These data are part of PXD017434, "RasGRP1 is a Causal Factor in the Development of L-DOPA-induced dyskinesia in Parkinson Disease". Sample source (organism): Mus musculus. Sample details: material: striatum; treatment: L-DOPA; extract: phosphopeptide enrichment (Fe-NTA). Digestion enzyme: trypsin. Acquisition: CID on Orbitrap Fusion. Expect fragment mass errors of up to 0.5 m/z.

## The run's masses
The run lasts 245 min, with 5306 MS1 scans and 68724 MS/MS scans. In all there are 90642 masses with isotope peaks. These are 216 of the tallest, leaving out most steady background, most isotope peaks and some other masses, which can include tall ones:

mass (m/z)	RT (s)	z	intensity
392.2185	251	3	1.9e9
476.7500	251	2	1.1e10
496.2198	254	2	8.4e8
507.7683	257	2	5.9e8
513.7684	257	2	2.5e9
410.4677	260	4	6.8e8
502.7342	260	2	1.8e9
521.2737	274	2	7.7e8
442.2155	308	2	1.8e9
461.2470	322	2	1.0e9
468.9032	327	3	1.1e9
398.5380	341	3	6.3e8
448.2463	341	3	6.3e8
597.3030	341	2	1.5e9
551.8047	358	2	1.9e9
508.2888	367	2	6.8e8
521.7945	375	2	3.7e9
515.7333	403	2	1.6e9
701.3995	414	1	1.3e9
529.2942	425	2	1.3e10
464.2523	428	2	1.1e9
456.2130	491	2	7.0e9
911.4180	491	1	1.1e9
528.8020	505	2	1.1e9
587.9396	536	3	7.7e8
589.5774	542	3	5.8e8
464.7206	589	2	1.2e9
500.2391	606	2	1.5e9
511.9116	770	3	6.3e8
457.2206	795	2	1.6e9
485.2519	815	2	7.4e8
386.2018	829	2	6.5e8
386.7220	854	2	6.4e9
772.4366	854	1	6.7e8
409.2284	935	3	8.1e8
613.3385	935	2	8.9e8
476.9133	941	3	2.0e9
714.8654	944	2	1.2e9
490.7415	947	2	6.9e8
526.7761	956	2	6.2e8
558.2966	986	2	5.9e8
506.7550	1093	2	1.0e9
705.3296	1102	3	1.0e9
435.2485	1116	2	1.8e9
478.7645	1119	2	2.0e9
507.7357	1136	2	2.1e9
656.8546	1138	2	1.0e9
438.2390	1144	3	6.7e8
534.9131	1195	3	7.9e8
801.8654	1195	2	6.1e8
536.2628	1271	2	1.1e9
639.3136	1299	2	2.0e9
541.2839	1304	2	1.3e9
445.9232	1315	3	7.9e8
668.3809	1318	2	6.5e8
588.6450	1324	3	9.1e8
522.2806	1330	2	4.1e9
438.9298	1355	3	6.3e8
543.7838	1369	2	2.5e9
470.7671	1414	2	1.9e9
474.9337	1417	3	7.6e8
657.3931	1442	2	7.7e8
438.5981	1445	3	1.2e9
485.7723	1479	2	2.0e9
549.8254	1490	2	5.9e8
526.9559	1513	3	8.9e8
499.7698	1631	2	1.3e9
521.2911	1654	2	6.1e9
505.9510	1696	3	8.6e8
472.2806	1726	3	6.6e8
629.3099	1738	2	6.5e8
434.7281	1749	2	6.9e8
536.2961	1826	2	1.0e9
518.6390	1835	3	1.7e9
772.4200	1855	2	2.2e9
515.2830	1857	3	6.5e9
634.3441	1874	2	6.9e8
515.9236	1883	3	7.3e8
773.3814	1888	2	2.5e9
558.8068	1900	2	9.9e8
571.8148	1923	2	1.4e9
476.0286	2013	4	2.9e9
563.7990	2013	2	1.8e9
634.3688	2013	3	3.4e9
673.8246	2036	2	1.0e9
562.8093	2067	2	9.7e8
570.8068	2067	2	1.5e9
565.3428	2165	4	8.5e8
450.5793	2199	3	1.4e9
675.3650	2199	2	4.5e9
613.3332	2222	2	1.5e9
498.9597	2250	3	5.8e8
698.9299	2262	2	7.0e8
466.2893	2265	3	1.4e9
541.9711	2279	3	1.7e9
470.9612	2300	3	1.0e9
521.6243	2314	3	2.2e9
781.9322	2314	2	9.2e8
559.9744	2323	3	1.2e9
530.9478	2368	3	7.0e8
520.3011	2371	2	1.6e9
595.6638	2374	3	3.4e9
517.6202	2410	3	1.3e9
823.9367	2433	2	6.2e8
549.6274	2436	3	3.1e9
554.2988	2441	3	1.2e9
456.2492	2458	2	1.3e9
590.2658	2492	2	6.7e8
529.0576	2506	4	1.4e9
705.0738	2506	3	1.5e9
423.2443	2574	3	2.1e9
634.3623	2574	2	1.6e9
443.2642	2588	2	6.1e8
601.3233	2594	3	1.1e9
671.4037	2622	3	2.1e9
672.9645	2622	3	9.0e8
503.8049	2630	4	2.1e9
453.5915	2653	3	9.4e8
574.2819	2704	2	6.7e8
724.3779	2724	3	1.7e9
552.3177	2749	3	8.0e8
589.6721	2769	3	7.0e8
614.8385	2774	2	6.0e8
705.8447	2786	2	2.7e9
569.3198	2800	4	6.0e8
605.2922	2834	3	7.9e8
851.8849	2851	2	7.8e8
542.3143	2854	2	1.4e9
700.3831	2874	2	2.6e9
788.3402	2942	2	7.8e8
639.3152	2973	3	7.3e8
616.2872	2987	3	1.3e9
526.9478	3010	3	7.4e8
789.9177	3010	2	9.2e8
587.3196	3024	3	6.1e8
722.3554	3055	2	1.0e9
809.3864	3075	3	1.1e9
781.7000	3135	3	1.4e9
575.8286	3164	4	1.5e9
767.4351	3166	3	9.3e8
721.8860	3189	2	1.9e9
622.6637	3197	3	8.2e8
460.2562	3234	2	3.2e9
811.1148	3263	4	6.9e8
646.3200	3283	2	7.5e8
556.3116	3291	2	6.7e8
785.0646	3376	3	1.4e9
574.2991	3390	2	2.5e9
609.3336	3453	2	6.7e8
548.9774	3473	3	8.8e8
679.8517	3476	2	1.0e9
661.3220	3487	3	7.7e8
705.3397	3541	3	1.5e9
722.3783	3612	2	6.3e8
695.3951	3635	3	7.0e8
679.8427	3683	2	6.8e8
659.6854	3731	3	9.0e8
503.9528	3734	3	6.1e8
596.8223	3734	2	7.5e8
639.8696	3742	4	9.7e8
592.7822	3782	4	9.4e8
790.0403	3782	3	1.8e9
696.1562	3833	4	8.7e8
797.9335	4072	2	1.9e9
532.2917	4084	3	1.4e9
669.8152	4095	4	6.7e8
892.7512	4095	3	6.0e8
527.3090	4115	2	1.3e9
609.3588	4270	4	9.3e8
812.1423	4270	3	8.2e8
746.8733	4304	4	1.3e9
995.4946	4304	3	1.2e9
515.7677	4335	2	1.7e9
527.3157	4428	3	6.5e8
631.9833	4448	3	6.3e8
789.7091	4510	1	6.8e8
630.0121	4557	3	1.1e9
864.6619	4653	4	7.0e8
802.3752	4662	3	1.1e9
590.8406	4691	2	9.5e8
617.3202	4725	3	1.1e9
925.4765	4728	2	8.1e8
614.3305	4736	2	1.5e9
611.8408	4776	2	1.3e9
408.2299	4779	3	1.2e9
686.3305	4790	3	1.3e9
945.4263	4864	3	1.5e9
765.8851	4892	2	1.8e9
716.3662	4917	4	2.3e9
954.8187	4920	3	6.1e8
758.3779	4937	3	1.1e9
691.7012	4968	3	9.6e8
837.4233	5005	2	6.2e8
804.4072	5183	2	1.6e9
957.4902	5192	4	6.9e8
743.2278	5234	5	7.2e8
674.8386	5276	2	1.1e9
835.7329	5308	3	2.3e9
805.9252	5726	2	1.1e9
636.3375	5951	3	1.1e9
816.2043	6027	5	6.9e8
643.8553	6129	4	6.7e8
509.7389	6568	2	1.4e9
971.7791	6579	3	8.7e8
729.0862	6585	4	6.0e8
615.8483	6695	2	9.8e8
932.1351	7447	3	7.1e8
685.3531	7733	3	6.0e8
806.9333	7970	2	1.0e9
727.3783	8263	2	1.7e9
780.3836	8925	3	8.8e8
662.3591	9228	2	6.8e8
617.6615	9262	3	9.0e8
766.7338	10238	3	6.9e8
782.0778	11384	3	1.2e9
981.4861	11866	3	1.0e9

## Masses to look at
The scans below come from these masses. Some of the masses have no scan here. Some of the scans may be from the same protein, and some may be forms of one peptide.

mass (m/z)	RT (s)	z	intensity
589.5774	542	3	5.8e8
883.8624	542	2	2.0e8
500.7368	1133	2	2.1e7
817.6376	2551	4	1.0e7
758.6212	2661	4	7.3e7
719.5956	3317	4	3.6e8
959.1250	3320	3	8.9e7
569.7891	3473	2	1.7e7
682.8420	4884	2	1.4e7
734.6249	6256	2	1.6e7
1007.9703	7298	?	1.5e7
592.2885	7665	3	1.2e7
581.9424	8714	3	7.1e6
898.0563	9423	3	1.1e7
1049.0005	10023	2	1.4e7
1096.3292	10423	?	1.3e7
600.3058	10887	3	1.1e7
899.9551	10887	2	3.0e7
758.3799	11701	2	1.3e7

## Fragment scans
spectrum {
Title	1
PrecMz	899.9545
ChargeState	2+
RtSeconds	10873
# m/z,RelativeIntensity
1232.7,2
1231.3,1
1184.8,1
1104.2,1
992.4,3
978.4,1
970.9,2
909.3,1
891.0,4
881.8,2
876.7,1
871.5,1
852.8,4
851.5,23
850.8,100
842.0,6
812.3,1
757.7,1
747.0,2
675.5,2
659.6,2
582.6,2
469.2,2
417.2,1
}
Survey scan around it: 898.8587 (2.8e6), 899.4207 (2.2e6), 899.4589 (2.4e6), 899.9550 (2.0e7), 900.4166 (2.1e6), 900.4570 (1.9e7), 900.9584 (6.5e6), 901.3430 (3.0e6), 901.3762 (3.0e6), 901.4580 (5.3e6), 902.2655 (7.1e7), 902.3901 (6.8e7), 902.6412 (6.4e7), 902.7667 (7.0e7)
Peak labels: 850.8 = precursor-H3PO4++, 891.0 = precursor-H2O++, 469.2 = b3-H3PO4
Peptide matches:
1) [TMT6plex]-GLS[Phospho]LTETELEELR, probability 0.85
Source protein: Coiled-coil domain-containing protein 136 (Ccdc136, Q3TVA9)

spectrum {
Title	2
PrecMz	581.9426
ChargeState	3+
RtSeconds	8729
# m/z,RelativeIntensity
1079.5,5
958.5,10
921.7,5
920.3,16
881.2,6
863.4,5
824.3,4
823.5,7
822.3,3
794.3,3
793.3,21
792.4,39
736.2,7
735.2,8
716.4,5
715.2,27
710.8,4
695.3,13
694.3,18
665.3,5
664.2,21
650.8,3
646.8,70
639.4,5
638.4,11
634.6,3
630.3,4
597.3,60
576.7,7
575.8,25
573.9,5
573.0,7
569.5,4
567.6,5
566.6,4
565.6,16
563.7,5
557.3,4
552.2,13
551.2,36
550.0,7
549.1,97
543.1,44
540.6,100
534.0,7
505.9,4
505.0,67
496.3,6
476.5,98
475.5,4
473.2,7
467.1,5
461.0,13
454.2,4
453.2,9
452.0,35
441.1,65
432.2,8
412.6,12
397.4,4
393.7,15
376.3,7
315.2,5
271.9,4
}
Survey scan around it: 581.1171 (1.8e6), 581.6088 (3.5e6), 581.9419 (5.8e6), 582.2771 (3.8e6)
Peak labels: 540.6 = b10++, 476.5 = b8++, 549.1 = precursor-H3PO4+++, 646.8 = b12++, 505.0 = b9++, 441.1 = b7++, 792.4 = y7, 551.2 = y4, 452.0 = y3, 715.2 = b13++, 575.8 = precursor-H2O+++, 664.2 = y5, 793.3 = y7 13C, 694.3 = y7-H3PO4, 920.3 = y9, 461.0 = y9++, 552.2 = y4 13C, 638.4 = b4, 735.2 = y6, 823.5 = b6, 473.2 = b3-H2O, 665.3 = y5 13C, 1079.5 = b10, 639.4 = b4 13C, 822.3 = y9-H3PO4
Peptide matches:
1) [TMT6plex]-GFGFGQGAGALVHS[Phospho]E via the M+1 peak, probability 0.90
Source protein: Cysteine and glycine-rich protein 1 (Csrp1, P97315)

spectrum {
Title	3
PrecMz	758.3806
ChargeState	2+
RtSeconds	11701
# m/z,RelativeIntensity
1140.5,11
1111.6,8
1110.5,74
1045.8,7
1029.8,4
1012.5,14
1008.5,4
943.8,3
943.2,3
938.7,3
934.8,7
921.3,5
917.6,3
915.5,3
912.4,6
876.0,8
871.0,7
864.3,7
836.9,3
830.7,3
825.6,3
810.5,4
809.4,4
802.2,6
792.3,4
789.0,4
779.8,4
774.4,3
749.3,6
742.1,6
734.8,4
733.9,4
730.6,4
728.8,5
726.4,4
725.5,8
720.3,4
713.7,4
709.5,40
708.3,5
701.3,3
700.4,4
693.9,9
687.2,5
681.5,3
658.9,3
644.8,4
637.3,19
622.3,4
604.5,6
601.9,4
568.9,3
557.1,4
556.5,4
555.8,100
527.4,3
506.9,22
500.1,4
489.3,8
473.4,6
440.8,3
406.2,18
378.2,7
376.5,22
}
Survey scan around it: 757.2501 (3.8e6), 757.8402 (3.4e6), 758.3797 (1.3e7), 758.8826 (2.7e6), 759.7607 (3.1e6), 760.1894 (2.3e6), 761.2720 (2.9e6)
Peak labels: 555.8 = y7++, 1110.5 = y7, 709.5 = precursor-H3PO4++, 506.9 = y7-H3PO4++, 376.5 = y1, 637.3 = y8++, 406.2 = b3, 1012.5 = y7-H3PO4, 1140.5 = b9, 693.9 = y9++, 489.3 = y2, 1111.6 = y7 13C, 378.2 = a3, 604.5 = y3, 912.4 = b7, 915.5 = y6-H3PO4
Peptide matches:
1) [Acetyl]-SLYPS[Phospho]LEDLK[TMT6plex], probability 0.99
Source protein: Syntenin-1 (Sdcbp, O08992)

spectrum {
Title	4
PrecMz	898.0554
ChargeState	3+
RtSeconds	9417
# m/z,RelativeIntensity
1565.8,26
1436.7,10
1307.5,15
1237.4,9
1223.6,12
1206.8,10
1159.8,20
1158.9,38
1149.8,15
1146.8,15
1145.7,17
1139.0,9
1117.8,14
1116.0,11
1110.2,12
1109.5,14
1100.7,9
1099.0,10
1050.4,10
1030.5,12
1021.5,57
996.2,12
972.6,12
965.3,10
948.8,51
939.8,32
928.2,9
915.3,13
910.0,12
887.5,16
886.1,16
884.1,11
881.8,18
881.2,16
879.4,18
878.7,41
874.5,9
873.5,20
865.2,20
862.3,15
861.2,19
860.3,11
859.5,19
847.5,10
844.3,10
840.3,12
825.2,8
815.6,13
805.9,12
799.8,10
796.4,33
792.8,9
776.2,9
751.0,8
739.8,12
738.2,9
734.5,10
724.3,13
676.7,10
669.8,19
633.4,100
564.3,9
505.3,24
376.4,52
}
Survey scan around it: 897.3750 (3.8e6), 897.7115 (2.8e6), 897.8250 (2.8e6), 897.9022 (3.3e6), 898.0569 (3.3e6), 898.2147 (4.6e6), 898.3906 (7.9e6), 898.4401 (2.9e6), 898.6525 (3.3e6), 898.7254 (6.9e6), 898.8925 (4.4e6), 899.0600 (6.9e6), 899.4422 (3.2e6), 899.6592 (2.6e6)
Peak labels: 633.4 = y3, 1021.5 = b15-H2O++, 376.4 = y1, 948.8 = b14++, 1158.9 = b17++, 796.4 = y4, 939.8 = b14-H2O++, 505.3 = y2, 669.8 = b10-H3PO4++, 1307.5 = b9, 815.6 = y11++, 724.3 = b4, 1110.2 = b17-H3PO4++, 1030.5 = b15++, 734.5 = b11-H3PO4++, 1436.7 = b10, 751.0 = y10++
Peptide matches:
1) [TMT6plex]-LTS[Phospho]IGS[Phospho]DEDEETETYQEK[TMT6plex], probability 0.35
2) [TMT6plex]-LT[Phospho]S[Phospho]IGSDEDEETETYQEK[TMT6plex], probability 0.30
3) [TMT6plex]-LT[Phospho]SIGS[Phospho]DEDEETETYQEK[TMT6plex], probability 0.25
Source protein: Solute carrier family 12 member 6 (Slc12a6, Q924N4)

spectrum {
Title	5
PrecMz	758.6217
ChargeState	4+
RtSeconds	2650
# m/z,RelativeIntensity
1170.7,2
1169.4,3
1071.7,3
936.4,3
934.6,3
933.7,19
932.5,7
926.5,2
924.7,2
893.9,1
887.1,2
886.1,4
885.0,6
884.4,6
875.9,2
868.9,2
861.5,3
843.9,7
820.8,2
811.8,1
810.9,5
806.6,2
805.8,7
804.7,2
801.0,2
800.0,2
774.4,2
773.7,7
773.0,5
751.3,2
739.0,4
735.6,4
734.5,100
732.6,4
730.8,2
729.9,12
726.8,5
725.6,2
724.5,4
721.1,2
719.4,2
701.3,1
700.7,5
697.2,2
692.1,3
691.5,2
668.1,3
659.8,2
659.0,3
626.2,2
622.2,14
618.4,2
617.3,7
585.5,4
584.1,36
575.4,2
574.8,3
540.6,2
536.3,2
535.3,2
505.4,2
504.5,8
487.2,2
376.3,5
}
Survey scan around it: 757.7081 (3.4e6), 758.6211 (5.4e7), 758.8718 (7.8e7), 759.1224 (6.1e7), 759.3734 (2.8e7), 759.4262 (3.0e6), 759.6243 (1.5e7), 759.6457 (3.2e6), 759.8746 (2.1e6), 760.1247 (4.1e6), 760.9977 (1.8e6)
Peak labels: 734.5 = precursor-H3PO4++++, 584.1 = y8++, 933.7 = b14++, 504.5 = y2, 617.3 = y3, 932.5 = y6, 884.4 = b14-H3PO4++, 376.3 = y1, 732.6 = y4, 861.5 = y5, 868.9 = b13++, 536.3 = b8-H3PO4++, 926.5 = b6, 618.4 = y3 13C, 505.4 = y2 13C
Peptide matches:
1) [TMT6plex]-RTQS[Phospho]SGQDGRPQEEPHAEDLQK[TMT6plex], probability 0.40
2) [TMT6plex]-RTQSS[Phospho]GQDGRPQEEPHAEDLQK[TMT6plex], probability 0.35
3) [TMT6plex]-RT[Phospho]QSSGQDGRPQEEPHAEDLQK[TMT6plex], probability 0.20
Source protein: Phosphatidylinositol 4-phosphate 5-kinase type-1 gamma (Pip5k1c, O70161)

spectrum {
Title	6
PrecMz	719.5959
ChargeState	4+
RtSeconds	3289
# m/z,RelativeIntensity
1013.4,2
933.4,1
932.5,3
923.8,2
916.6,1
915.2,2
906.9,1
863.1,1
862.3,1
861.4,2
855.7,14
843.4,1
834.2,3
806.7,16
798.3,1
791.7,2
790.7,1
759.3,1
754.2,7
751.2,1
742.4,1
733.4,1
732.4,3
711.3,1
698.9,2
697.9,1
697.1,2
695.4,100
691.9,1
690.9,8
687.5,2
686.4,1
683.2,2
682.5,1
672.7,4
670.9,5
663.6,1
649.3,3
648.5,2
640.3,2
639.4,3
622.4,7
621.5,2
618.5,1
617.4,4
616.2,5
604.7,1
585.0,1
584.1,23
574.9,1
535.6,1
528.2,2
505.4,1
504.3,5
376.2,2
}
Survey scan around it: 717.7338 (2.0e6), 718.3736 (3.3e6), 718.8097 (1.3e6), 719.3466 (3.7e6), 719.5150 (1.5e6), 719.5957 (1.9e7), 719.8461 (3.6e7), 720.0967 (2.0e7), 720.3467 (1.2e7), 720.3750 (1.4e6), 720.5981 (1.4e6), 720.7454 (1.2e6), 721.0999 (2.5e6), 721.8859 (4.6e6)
Peak labels: 695.4 = precursor-H3PO4++++, 584.1 = y8++, 806.7 = y19+++ or b13-H3PO4++, 855.7 = b13++, 504.3 = y2, 932.5 = y6, 732.4 = y4, 376.2 = y1, 1013.4 = b7, 861.4 = y5, 733.4 = y4 13C, 505.4 = y2 13C, 933.4 = y6 13C, 862.3 = y5 13C
Peptide matches:
1) [TMT6plex]-TQS[Phospho]SGQDGRPQEEPHAEDLQK[TMT6plex], probability 0.45
2) [TMT6plex]-TQSS[Phospho]GQDGRPQEEPHAEDLQK[TMT6plex], probability 0.30
3) [TMT6plex]-T[Phospho]QSSGQDGRPQEEPHAEDLQK[TMT6plex], probability 0.25
Source protein: Phosphatidylinositol 4-phosphate 5-kinase type-1 gamma (Pip5k1c, O70161)

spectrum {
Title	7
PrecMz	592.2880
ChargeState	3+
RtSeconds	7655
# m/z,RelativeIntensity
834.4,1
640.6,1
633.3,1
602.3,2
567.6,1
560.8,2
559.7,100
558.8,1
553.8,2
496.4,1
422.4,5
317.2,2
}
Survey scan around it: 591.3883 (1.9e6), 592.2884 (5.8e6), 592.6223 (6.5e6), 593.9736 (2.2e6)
Peak labels: 559.7 = precursor-H3PO4+++, 422.4 = y7++, 317.2 = b1
Peptide matches:
1) [TMT6plex]-SWVYS[Phospho]PLHYSAR, probability 0.85
Source protein: Phosphatidylinositol 4-phosphate 5-kinase type-1 gamma (Pip5k1c, O70161)

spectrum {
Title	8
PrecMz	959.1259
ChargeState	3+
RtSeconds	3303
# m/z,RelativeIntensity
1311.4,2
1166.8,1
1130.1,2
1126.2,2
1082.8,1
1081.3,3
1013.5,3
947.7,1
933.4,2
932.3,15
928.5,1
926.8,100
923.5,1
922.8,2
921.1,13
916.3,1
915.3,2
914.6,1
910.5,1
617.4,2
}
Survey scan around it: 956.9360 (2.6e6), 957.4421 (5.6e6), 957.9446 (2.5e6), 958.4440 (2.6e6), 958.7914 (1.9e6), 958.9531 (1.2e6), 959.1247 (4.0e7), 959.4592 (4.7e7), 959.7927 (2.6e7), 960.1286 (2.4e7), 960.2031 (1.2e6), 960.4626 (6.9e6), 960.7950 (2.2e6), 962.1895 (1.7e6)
Peak labels: 926.8 = precursor-H3PO4+++, 932.3 = y14++, 1013.5 = b7, 1081.3 = b18-H3PO4++, 1130.1 = b18++, 617.4 = y3
Peptide matches:
1) [TMT6plex]-TQS[Phospho]SGQDGRPQEEPHAEDLQK[TMT6plex], probability 0.25
2) [TMT6plex]-TQSS[Phospho]GQDGRPQEEPHAEDLQK[TMT6plex], probability 0.25
3) [TMT6plex]-T[Phospho]QSSGQDGRPQEEPHAEDLQK[TMT6plex], probability 0.15
Source protein: Phosphatidylinositol 4-phosphate 5-kinase type-1 gamma (Pip5k1c, O70161), if the peptide is right

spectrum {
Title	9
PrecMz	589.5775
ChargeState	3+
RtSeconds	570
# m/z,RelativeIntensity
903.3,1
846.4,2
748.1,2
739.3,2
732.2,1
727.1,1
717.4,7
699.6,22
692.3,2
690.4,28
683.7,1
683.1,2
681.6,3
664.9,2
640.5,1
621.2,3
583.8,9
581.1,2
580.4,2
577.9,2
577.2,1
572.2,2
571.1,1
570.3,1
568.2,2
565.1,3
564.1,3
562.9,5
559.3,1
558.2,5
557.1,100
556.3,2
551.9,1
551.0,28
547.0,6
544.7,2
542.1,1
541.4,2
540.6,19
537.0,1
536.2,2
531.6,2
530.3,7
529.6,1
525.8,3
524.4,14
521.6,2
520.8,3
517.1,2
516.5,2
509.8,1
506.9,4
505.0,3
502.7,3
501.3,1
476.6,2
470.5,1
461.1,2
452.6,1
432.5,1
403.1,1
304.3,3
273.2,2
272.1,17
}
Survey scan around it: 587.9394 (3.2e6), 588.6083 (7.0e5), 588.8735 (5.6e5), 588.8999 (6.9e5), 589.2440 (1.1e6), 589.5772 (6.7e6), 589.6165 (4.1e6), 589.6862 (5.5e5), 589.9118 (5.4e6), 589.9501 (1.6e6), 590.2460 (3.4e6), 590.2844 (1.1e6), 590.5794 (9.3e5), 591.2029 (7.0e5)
Peak labels: 557.1 = precursor-H3PO4+++, 699.6 = b11-H3PO4++, 272.1 = y2, 717.4 = b4, 525.8 = y9++, 520.8 = b7++, 621.2 = b9++, 461.1 = y8++, 846.4 = b5
Peptide matches:
1) [TMT6plex]-NEEDEGHSNSS[Phospho]PR, probability 0.95
Source protein: Heterogeneous nuclear ribonucleoprotein D0 (Hnrnpd, Q60668)

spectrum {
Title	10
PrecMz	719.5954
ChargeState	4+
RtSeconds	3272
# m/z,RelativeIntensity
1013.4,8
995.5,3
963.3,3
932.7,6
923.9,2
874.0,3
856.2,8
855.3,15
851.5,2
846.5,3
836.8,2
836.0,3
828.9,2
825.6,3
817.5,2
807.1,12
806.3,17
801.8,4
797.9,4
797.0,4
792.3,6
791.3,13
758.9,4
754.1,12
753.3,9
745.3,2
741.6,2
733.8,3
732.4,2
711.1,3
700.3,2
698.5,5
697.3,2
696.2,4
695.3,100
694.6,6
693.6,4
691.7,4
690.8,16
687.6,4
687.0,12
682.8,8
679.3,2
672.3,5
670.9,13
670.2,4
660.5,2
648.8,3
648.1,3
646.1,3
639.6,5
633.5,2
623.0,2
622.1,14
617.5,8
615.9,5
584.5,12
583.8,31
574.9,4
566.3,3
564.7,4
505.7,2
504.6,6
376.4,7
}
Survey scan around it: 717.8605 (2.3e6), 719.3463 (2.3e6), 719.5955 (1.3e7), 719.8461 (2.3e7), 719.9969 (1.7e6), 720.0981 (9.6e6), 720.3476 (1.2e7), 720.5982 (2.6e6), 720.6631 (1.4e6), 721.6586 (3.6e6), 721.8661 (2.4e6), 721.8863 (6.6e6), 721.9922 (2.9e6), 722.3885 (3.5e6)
Peak labels: 695.3 = precursor-H3PO4++++, 583.8 = y8++, 855.3 = b14-H3PO4++ or b13++, 622.1 = y14+++, 791.3 = b12++, 754.1 = b18+++, 753.3 = b5-NH3, 1013.4 = b7, 617.5 = y3, 376.4 = y1, 504.6 = y2, 825.6 = y12++, 995.5 = b7-H2O, 732.4 = y4, 505.7 = y2 13C
Peptide matches:
1) [TMT6plex]-TQSS[Phospho]GQDGRPQEEPHAEDLQK[TMT6plex], probability 0.40
2) [TMT6plex]-TQS[Phospho]SGQDGRPQEEPHAEDLQK[TMT6plex], probability 0.35
3) [TMT6plex]-T[Phospho]QSSGQDGRPQEEPHAEDLQK[TMT6plex], probability 0.25
Source protein: Phosphatidylinositol 4-phosphate 5-kinase type-1 gamma (Pip5k1c, O70161)

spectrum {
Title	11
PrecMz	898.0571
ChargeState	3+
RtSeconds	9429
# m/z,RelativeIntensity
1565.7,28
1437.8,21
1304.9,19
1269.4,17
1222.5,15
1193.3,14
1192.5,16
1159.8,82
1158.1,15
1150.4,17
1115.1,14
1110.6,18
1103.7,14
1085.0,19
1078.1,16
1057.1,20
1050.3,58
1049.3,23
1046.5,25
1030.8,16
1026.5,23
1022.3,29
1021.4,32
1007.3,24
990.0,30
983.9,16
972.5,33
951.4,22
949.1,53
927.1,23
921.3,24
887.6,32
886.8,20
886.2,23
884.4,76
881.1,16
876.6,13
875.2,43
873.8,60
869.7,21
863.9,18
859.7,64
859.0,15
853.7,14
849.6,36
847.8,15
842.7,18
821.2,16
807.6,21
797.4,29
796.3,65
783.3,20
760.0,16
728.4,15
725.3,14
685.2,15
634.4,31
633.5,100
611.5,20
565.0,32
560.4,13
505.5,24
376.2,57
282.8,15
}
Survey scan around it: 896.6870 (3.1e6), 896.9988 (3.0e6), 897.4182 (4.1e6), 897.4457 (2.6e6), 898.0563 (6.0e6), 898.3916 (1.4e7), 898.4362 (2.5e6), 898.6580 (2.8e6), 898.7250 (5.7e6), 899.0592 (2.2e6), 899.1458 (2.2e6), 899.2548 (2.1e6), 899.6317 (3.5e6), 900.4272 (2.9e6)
Peak labels: 633.5 = y3, 796.3 = y4, 376.2 = y1, 949.1 = b14++, 849.6 = b13-H3PO4++, 1021.4 = b15-H2O++, 634.4 = y3 13C, 797.4 = y4 13C, 1565.7 = b11, 505.5 = y2, 1026.5 = y6, 611.5 = b3, 783.3 = b11++, 1030.8 = b15++, 1192.5 = b8
Peptide matches:
1) [TMT6plex]-LTS[Phospho]IGS[Phospho]DEDEETETYQEK[TMT6plex], probability 0.40
2) [TMT6plex]-LT[Phospho]SIGS[Phospho]DEDEETETYQEK[TMT6plex], probability 0.25
3) [TMT6plex]-LT[Phospho]S[Phospho]IGSDEDEETETYQEK[TMT6plex], probability 0.15
Source protein: Solute carrier family 12 member 6 (Slc12a6, Q924N4), if the peptide is right

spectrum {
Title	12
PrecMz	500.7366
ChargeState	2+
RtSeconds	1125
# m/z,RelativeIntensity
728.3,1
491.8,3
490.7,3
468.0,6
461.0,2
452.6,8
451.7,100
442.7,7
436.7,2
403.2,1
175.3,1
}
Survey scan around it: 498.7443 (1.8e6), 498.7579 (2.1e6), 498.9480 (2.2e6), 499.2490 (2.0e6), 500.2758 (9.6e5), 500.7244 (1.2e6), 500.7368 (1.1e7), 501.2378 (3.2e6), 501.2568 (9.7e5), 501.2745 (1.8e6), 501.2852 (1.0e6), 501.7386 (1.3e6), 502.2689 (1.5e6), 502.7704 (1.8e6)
Peak labels: 451.7 = precursor-H3PO4++, 491.8 = precursor-H2O++, 728.3 = b6-H3PO4, 175.3 = y1
Peptide matches:
1) [TMT6plex]-GGS[Phospho]SLDR, probability 0.70
2) [TMT6plex]-GGSS[Phospho]LDR, probability 0.25
Source protein: Dual E2 ubiquitin-conjugating enzyme/E3 ubiquitin-protein ligase BIRC6 (Birc6, O88738)

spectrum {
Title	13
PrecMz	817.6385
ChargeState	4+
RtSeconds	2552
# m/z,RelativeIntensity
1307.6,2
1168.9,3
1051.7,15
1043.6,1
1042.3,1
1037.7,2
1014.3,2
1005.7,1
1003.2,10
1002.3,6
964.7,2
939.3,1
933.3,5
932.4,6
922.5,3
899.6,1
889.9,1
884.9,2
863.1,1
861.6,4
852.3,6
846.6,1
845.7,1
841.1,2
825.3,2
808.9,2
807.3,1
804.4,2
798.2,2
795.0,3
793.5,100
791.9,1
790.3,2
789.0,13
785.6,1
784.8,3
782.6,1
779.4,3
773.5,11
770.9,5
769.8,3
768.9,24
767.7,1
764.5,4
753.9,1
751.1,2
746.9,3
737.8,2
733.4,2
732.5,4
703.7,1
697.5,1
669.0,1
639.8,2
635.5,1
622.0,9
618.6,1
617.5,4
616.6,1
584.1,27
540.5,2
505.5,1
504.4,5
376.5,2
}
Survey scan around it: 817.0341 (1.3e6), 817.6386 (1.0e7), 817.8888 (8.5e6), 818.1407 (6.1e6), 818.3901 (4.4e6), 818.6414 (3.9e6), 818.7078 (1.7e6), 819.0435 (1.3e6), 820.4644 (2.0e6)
Peak labels: 793.5 = precursor-H3PO4++++, 584.1 = y8++, 1051.7 = b15++ or y7-H2O, 773.5 = b17-H2O+++, 622.0 = y14+++, 732.5 = y4, 861.6 = y5, 617.5 = y3, 922.5 = b13++, 376.5 = y1, 733.4 = y4 13C, 618.6 = y3 13C
Peptide matches:
1) [TMT6plex]-RRTQS[Phospho]S[Phospho]GQDGRPQEEPHAEDLQK[TMT6plex], probability 0.50
2) [TMT6plex]-RRT[Phospho]QSS[Phospho]GQDGRPQEEPHAEDLQK[TMT6plex], probability 0.25
3) [TMT6plex]-RRT[Phospho]QS[Phospho]SGQDGRPQEEPHAEDLQK[TMT6plex], probability 0.25
Source protein: Phosphatidylinositol 4-phosphate 5-kinase type-1 gamma (Pip5k1c, O70161)

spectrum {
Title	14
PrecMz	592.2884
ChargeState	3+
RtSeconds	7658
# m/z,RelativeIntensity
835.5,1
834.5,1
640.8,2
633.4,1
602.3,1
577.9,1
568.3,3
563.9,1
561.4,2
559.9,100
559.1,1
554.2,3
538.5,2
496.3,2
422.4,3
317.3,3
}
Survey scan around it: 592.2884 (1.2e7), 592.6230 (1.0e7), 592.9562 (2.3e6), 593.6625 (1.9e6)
Peak labels: 559.9 = precursor-H3PO4+++, 422.4 = y7++, 317.3 = b1
Peptide matches:
1) [TMT6plex]-SWVYS[Phospho]PLHYSAR, probability 0.65
Source protein: Phosphatidylinositol 4-phosphate 5-kinase type-1 gamma (Pip5k1c, O70161), if the peptide is right

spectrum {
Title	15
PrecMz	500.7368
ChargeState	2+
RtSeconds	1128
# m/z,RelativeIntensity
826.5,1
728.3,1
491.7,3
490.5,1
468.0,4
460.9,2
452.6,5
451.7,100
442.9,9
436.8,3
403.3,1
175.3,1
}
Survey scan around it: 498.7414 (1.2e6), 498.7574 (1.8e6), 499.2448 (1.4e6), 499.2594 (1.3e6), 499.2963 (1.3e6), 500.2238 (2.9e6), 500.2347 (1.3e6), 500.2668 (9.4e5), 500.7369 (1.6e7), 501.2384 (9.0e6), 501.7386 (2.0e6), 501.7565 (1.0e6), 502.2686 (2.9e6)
Peak labels: 451.7 = precursor-H3PO4++, 491.7 = precursor-H2O++, 403.3 = y3, 826.5 = b6, 175.3 = y1, 728.3 = b6-H3PO4
Peptide matches:
1) [TMT6plex]-GGS[Phospho]SLDR, probability 0.80
2) [TMT6plex]-GGSS[Phospho]LDR, probability 0.20
Source protein: Dual E2 ubiquitin-conjugating enzyme/E3 ubiquitin-protein ligase BIRC6 (Birc6, O88738)

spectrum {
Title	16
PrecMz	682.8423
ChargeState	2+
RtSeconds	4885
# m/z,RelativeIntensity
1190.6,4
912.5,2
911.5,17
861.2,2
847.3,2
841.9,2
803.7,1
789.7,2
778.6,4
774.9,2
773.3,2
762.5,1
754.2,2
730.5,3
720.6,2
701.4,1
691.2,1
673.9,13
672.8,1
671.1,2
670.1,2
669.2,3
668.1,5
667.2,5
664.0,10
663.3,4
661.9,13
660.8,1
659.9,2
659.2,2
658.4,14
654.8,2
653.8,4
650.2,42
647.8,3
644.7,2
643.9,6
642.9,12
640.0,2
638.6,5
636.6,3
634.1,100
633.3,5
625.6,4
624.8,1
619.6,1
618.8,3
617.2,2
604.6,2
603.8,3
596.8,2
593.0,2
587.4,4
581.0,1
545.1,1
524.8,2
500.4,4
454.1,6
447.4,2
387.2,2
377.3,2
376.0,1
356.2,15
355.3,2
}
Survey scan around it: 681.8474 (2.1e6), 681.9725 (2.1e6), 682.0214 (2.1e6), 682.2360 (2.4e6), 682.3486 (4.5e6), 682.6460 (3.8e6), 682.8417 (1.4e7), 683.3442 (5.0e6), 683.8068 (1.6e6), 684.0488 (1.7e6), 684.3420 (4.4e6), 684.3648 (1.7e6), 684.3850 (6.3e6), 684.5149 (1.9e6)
Peak labels: 634.1 = precursor-H3PO4++, 911.5 = y8, 356.2 = b2-H3PO4, 673.9 = precursor-H2O++, 454.1 = b2, 500.4 = y4, 1190.6 = b9, 587.4 = y5, 778.6 = b5, 636.6 = a4, 912.5 = y8 13C
Peptide matches:
1) [TMT6plex]-GS[Phospho]PLNSPLDR, probability 0.99
Source protein: Protein phosphatase 1 regulatory subunit 29 (Elfn2, Q68FM6)

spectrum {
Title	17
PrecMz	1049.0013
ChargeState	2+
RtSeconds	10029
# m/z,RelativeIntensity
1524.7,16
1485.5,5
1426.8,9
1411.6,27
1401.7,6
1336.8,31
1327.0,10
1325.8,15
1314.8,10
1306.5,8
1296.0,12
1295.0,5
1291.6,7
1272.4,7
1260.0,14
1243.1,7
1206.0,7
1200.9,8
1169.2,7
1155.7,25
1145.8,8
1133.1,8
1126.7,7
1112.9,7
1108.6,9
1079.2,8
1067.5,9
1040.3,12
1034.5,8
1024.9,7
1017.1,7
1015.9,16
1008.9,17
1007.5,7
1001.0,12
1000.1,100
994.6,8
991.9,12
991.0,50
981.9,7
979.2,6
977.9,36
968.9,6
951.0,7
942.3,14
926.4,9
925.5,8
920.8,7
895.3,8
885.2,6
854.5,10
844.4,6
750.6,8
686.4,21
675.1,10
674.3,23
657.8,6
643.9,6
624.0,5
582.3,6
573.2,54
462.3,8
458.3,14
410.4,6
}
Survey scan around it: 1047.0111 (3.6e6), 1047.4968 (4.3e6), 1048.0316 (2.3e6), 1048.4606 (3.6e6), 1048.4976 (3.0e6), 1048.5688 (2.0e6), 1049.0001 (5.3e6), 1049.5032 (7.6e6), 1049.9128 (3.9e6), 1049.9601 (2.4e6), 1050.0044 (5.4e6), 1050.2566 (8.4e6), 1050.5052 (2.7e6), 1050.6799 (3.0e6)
Peak labels: 1000.1 = precursor-H3PO4++, 573.2 = b3, 1411.6 = y13, 1155.7 = b9, 674.3 = y6, 686.4 = b4, 1524.7 = y14, 1325.8 = b11-H3PO4, 942.3 = y8, 458.3 = b2, 675.1 = y6 13C, 1314.8 = y12, 1426.8 = y14-H3PO4, 462.3 = y4, 844.4 = y8-H3PO4
Peptide matches:
1) [TMT6plex]-IDDIPGLSDTS[Phospho]PDLSSR, probability 0.75
2) [TMT6plex]-IDDIPGLSDT[Phospho]SPDLSSR, probability 0.20
Source protein: Solute carrier family 12 member 6 (Slc12a6, Q924N4)

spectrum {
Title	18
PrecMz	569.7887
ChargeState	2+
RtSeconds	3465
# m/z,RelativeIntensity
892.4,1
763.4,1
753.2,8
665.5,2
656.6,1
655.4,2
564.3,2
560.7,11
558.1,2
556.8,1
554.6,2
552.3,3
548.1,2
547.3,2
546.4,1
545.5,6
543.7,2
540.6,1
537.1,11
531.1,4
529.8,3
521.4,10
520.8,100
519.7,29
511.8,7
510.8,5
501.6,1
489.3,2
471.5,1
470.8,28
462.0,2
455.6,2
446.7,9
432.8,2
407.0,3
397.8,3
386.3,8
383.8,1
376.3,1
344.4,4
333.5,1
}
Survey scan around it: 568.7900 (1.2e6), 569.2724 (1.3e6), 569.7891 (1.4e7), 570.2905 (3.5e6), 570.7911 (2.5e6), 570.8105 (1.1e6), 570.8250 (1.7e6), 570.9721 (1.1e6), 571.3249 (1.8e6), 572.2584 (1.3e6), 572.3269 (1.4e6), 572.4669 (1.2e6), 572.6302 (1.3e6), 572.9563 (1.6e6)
Peak labels: none made
Peptide matches: no reliable match

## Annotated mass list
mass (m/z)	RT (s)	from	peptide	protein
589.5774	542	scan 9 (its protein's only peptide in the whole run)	[TMT6plex]-NEEDEGHSNSS[Phospho]PR	Hnrnpd (rests on one peptide)
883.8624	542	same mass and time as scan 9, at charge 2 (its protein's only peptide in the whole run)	[TMT6plex]-NEEDEGHSNSS[Phospho]PR	Hnrnpd (rests on one peptide)
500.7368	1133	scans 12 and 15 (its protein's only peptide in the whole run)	[TMT6plex]-GGS[Phospho]SLDR (site uncertain)	Birc6 (rests on one peptide)
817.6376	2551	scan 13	[TMT6plex]-RRTQS[Phospho]S[Phospho]GQDGRPQEEPHAEDLQK[TMT6plex] (site uncertain)	Pip5k1c
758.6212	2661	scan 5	[TMT6plex]-RTQS[Phospho]SGQDGRPQEEPHAEDLQK[TMT6plex] (site uncertain)	Pip5k1c
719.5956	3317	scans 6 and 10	[TMT6plex]-TQS[Phospho]SGQDGRPQEEPHAEDLQK[TMT6plex] (site uncertain)	Pip5k1c
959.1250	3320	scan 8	[TMT6plex]-TQS[Phospho]SGQDGRPQEEPHAEDLQK[TMT6plex] (only a guess)	Pip5k1c, if the peptide is right
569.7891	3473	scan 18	unknown	-
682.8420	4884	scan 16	[TMT6plex]-GS[Phospho]PLNSPLDR	Elfn2
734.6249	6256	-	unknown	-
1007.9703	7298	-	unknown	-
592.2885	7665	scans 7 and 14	[TMT6plex]-SWVYS[Phospho]PLHYSAR	Pip5k1c
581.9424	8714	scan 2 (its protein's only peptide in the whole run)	[TMT6plex]-GFGFGQGAGALVHS[Phospho]E via the M+1 peak	Csrp1 (rests on one peptide)
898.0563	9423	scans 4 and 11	[TMT6plex]-LTS[Phospho]IGS[Phospho]DEDEETETYQEK[TMT6plex] (only a guess)	Slc12a6, if the peptide is right
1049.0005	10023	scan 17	[TMT6plex]-IDDIPGLSDTS[Phospho]PDLSSR (site uncertain)	Slc12a6
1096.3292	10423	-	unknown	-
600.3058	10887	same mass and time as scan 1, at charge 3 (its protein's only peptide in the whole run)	[TMT6plex]-GLS[Phospho]LTETELEELR	Ccdc136 (rests on one peptide)
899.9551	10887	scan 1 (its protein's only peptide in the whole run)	[TMT6plex]-GLS[Phospho]LTETELEELR	Ccdc136 (rests on one peptide)
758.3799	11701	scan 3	[Acetyl]-SLYPS[Phospho]LEDLK[TMT6plex]	Sdcbp

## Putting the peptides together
- Scans 4 and 17: 2 peptides of Solute carrier family 12 member 6 (Slc12a6, Q924N4). These scans cover residues 22-38 and 1027-1044 of its 1150 residues. Scan 11 may belong here too.
- Scans 5, 6, 7, 10 and 13: 4 peptides of Phosphatidylinositol 4-phosphate 5-kinase type-1 gamma (Pip5k1c, O70161). These scans cover residues 550-572 and 641-652 of its 661 residues. Scans 8 and 14 may belong here too.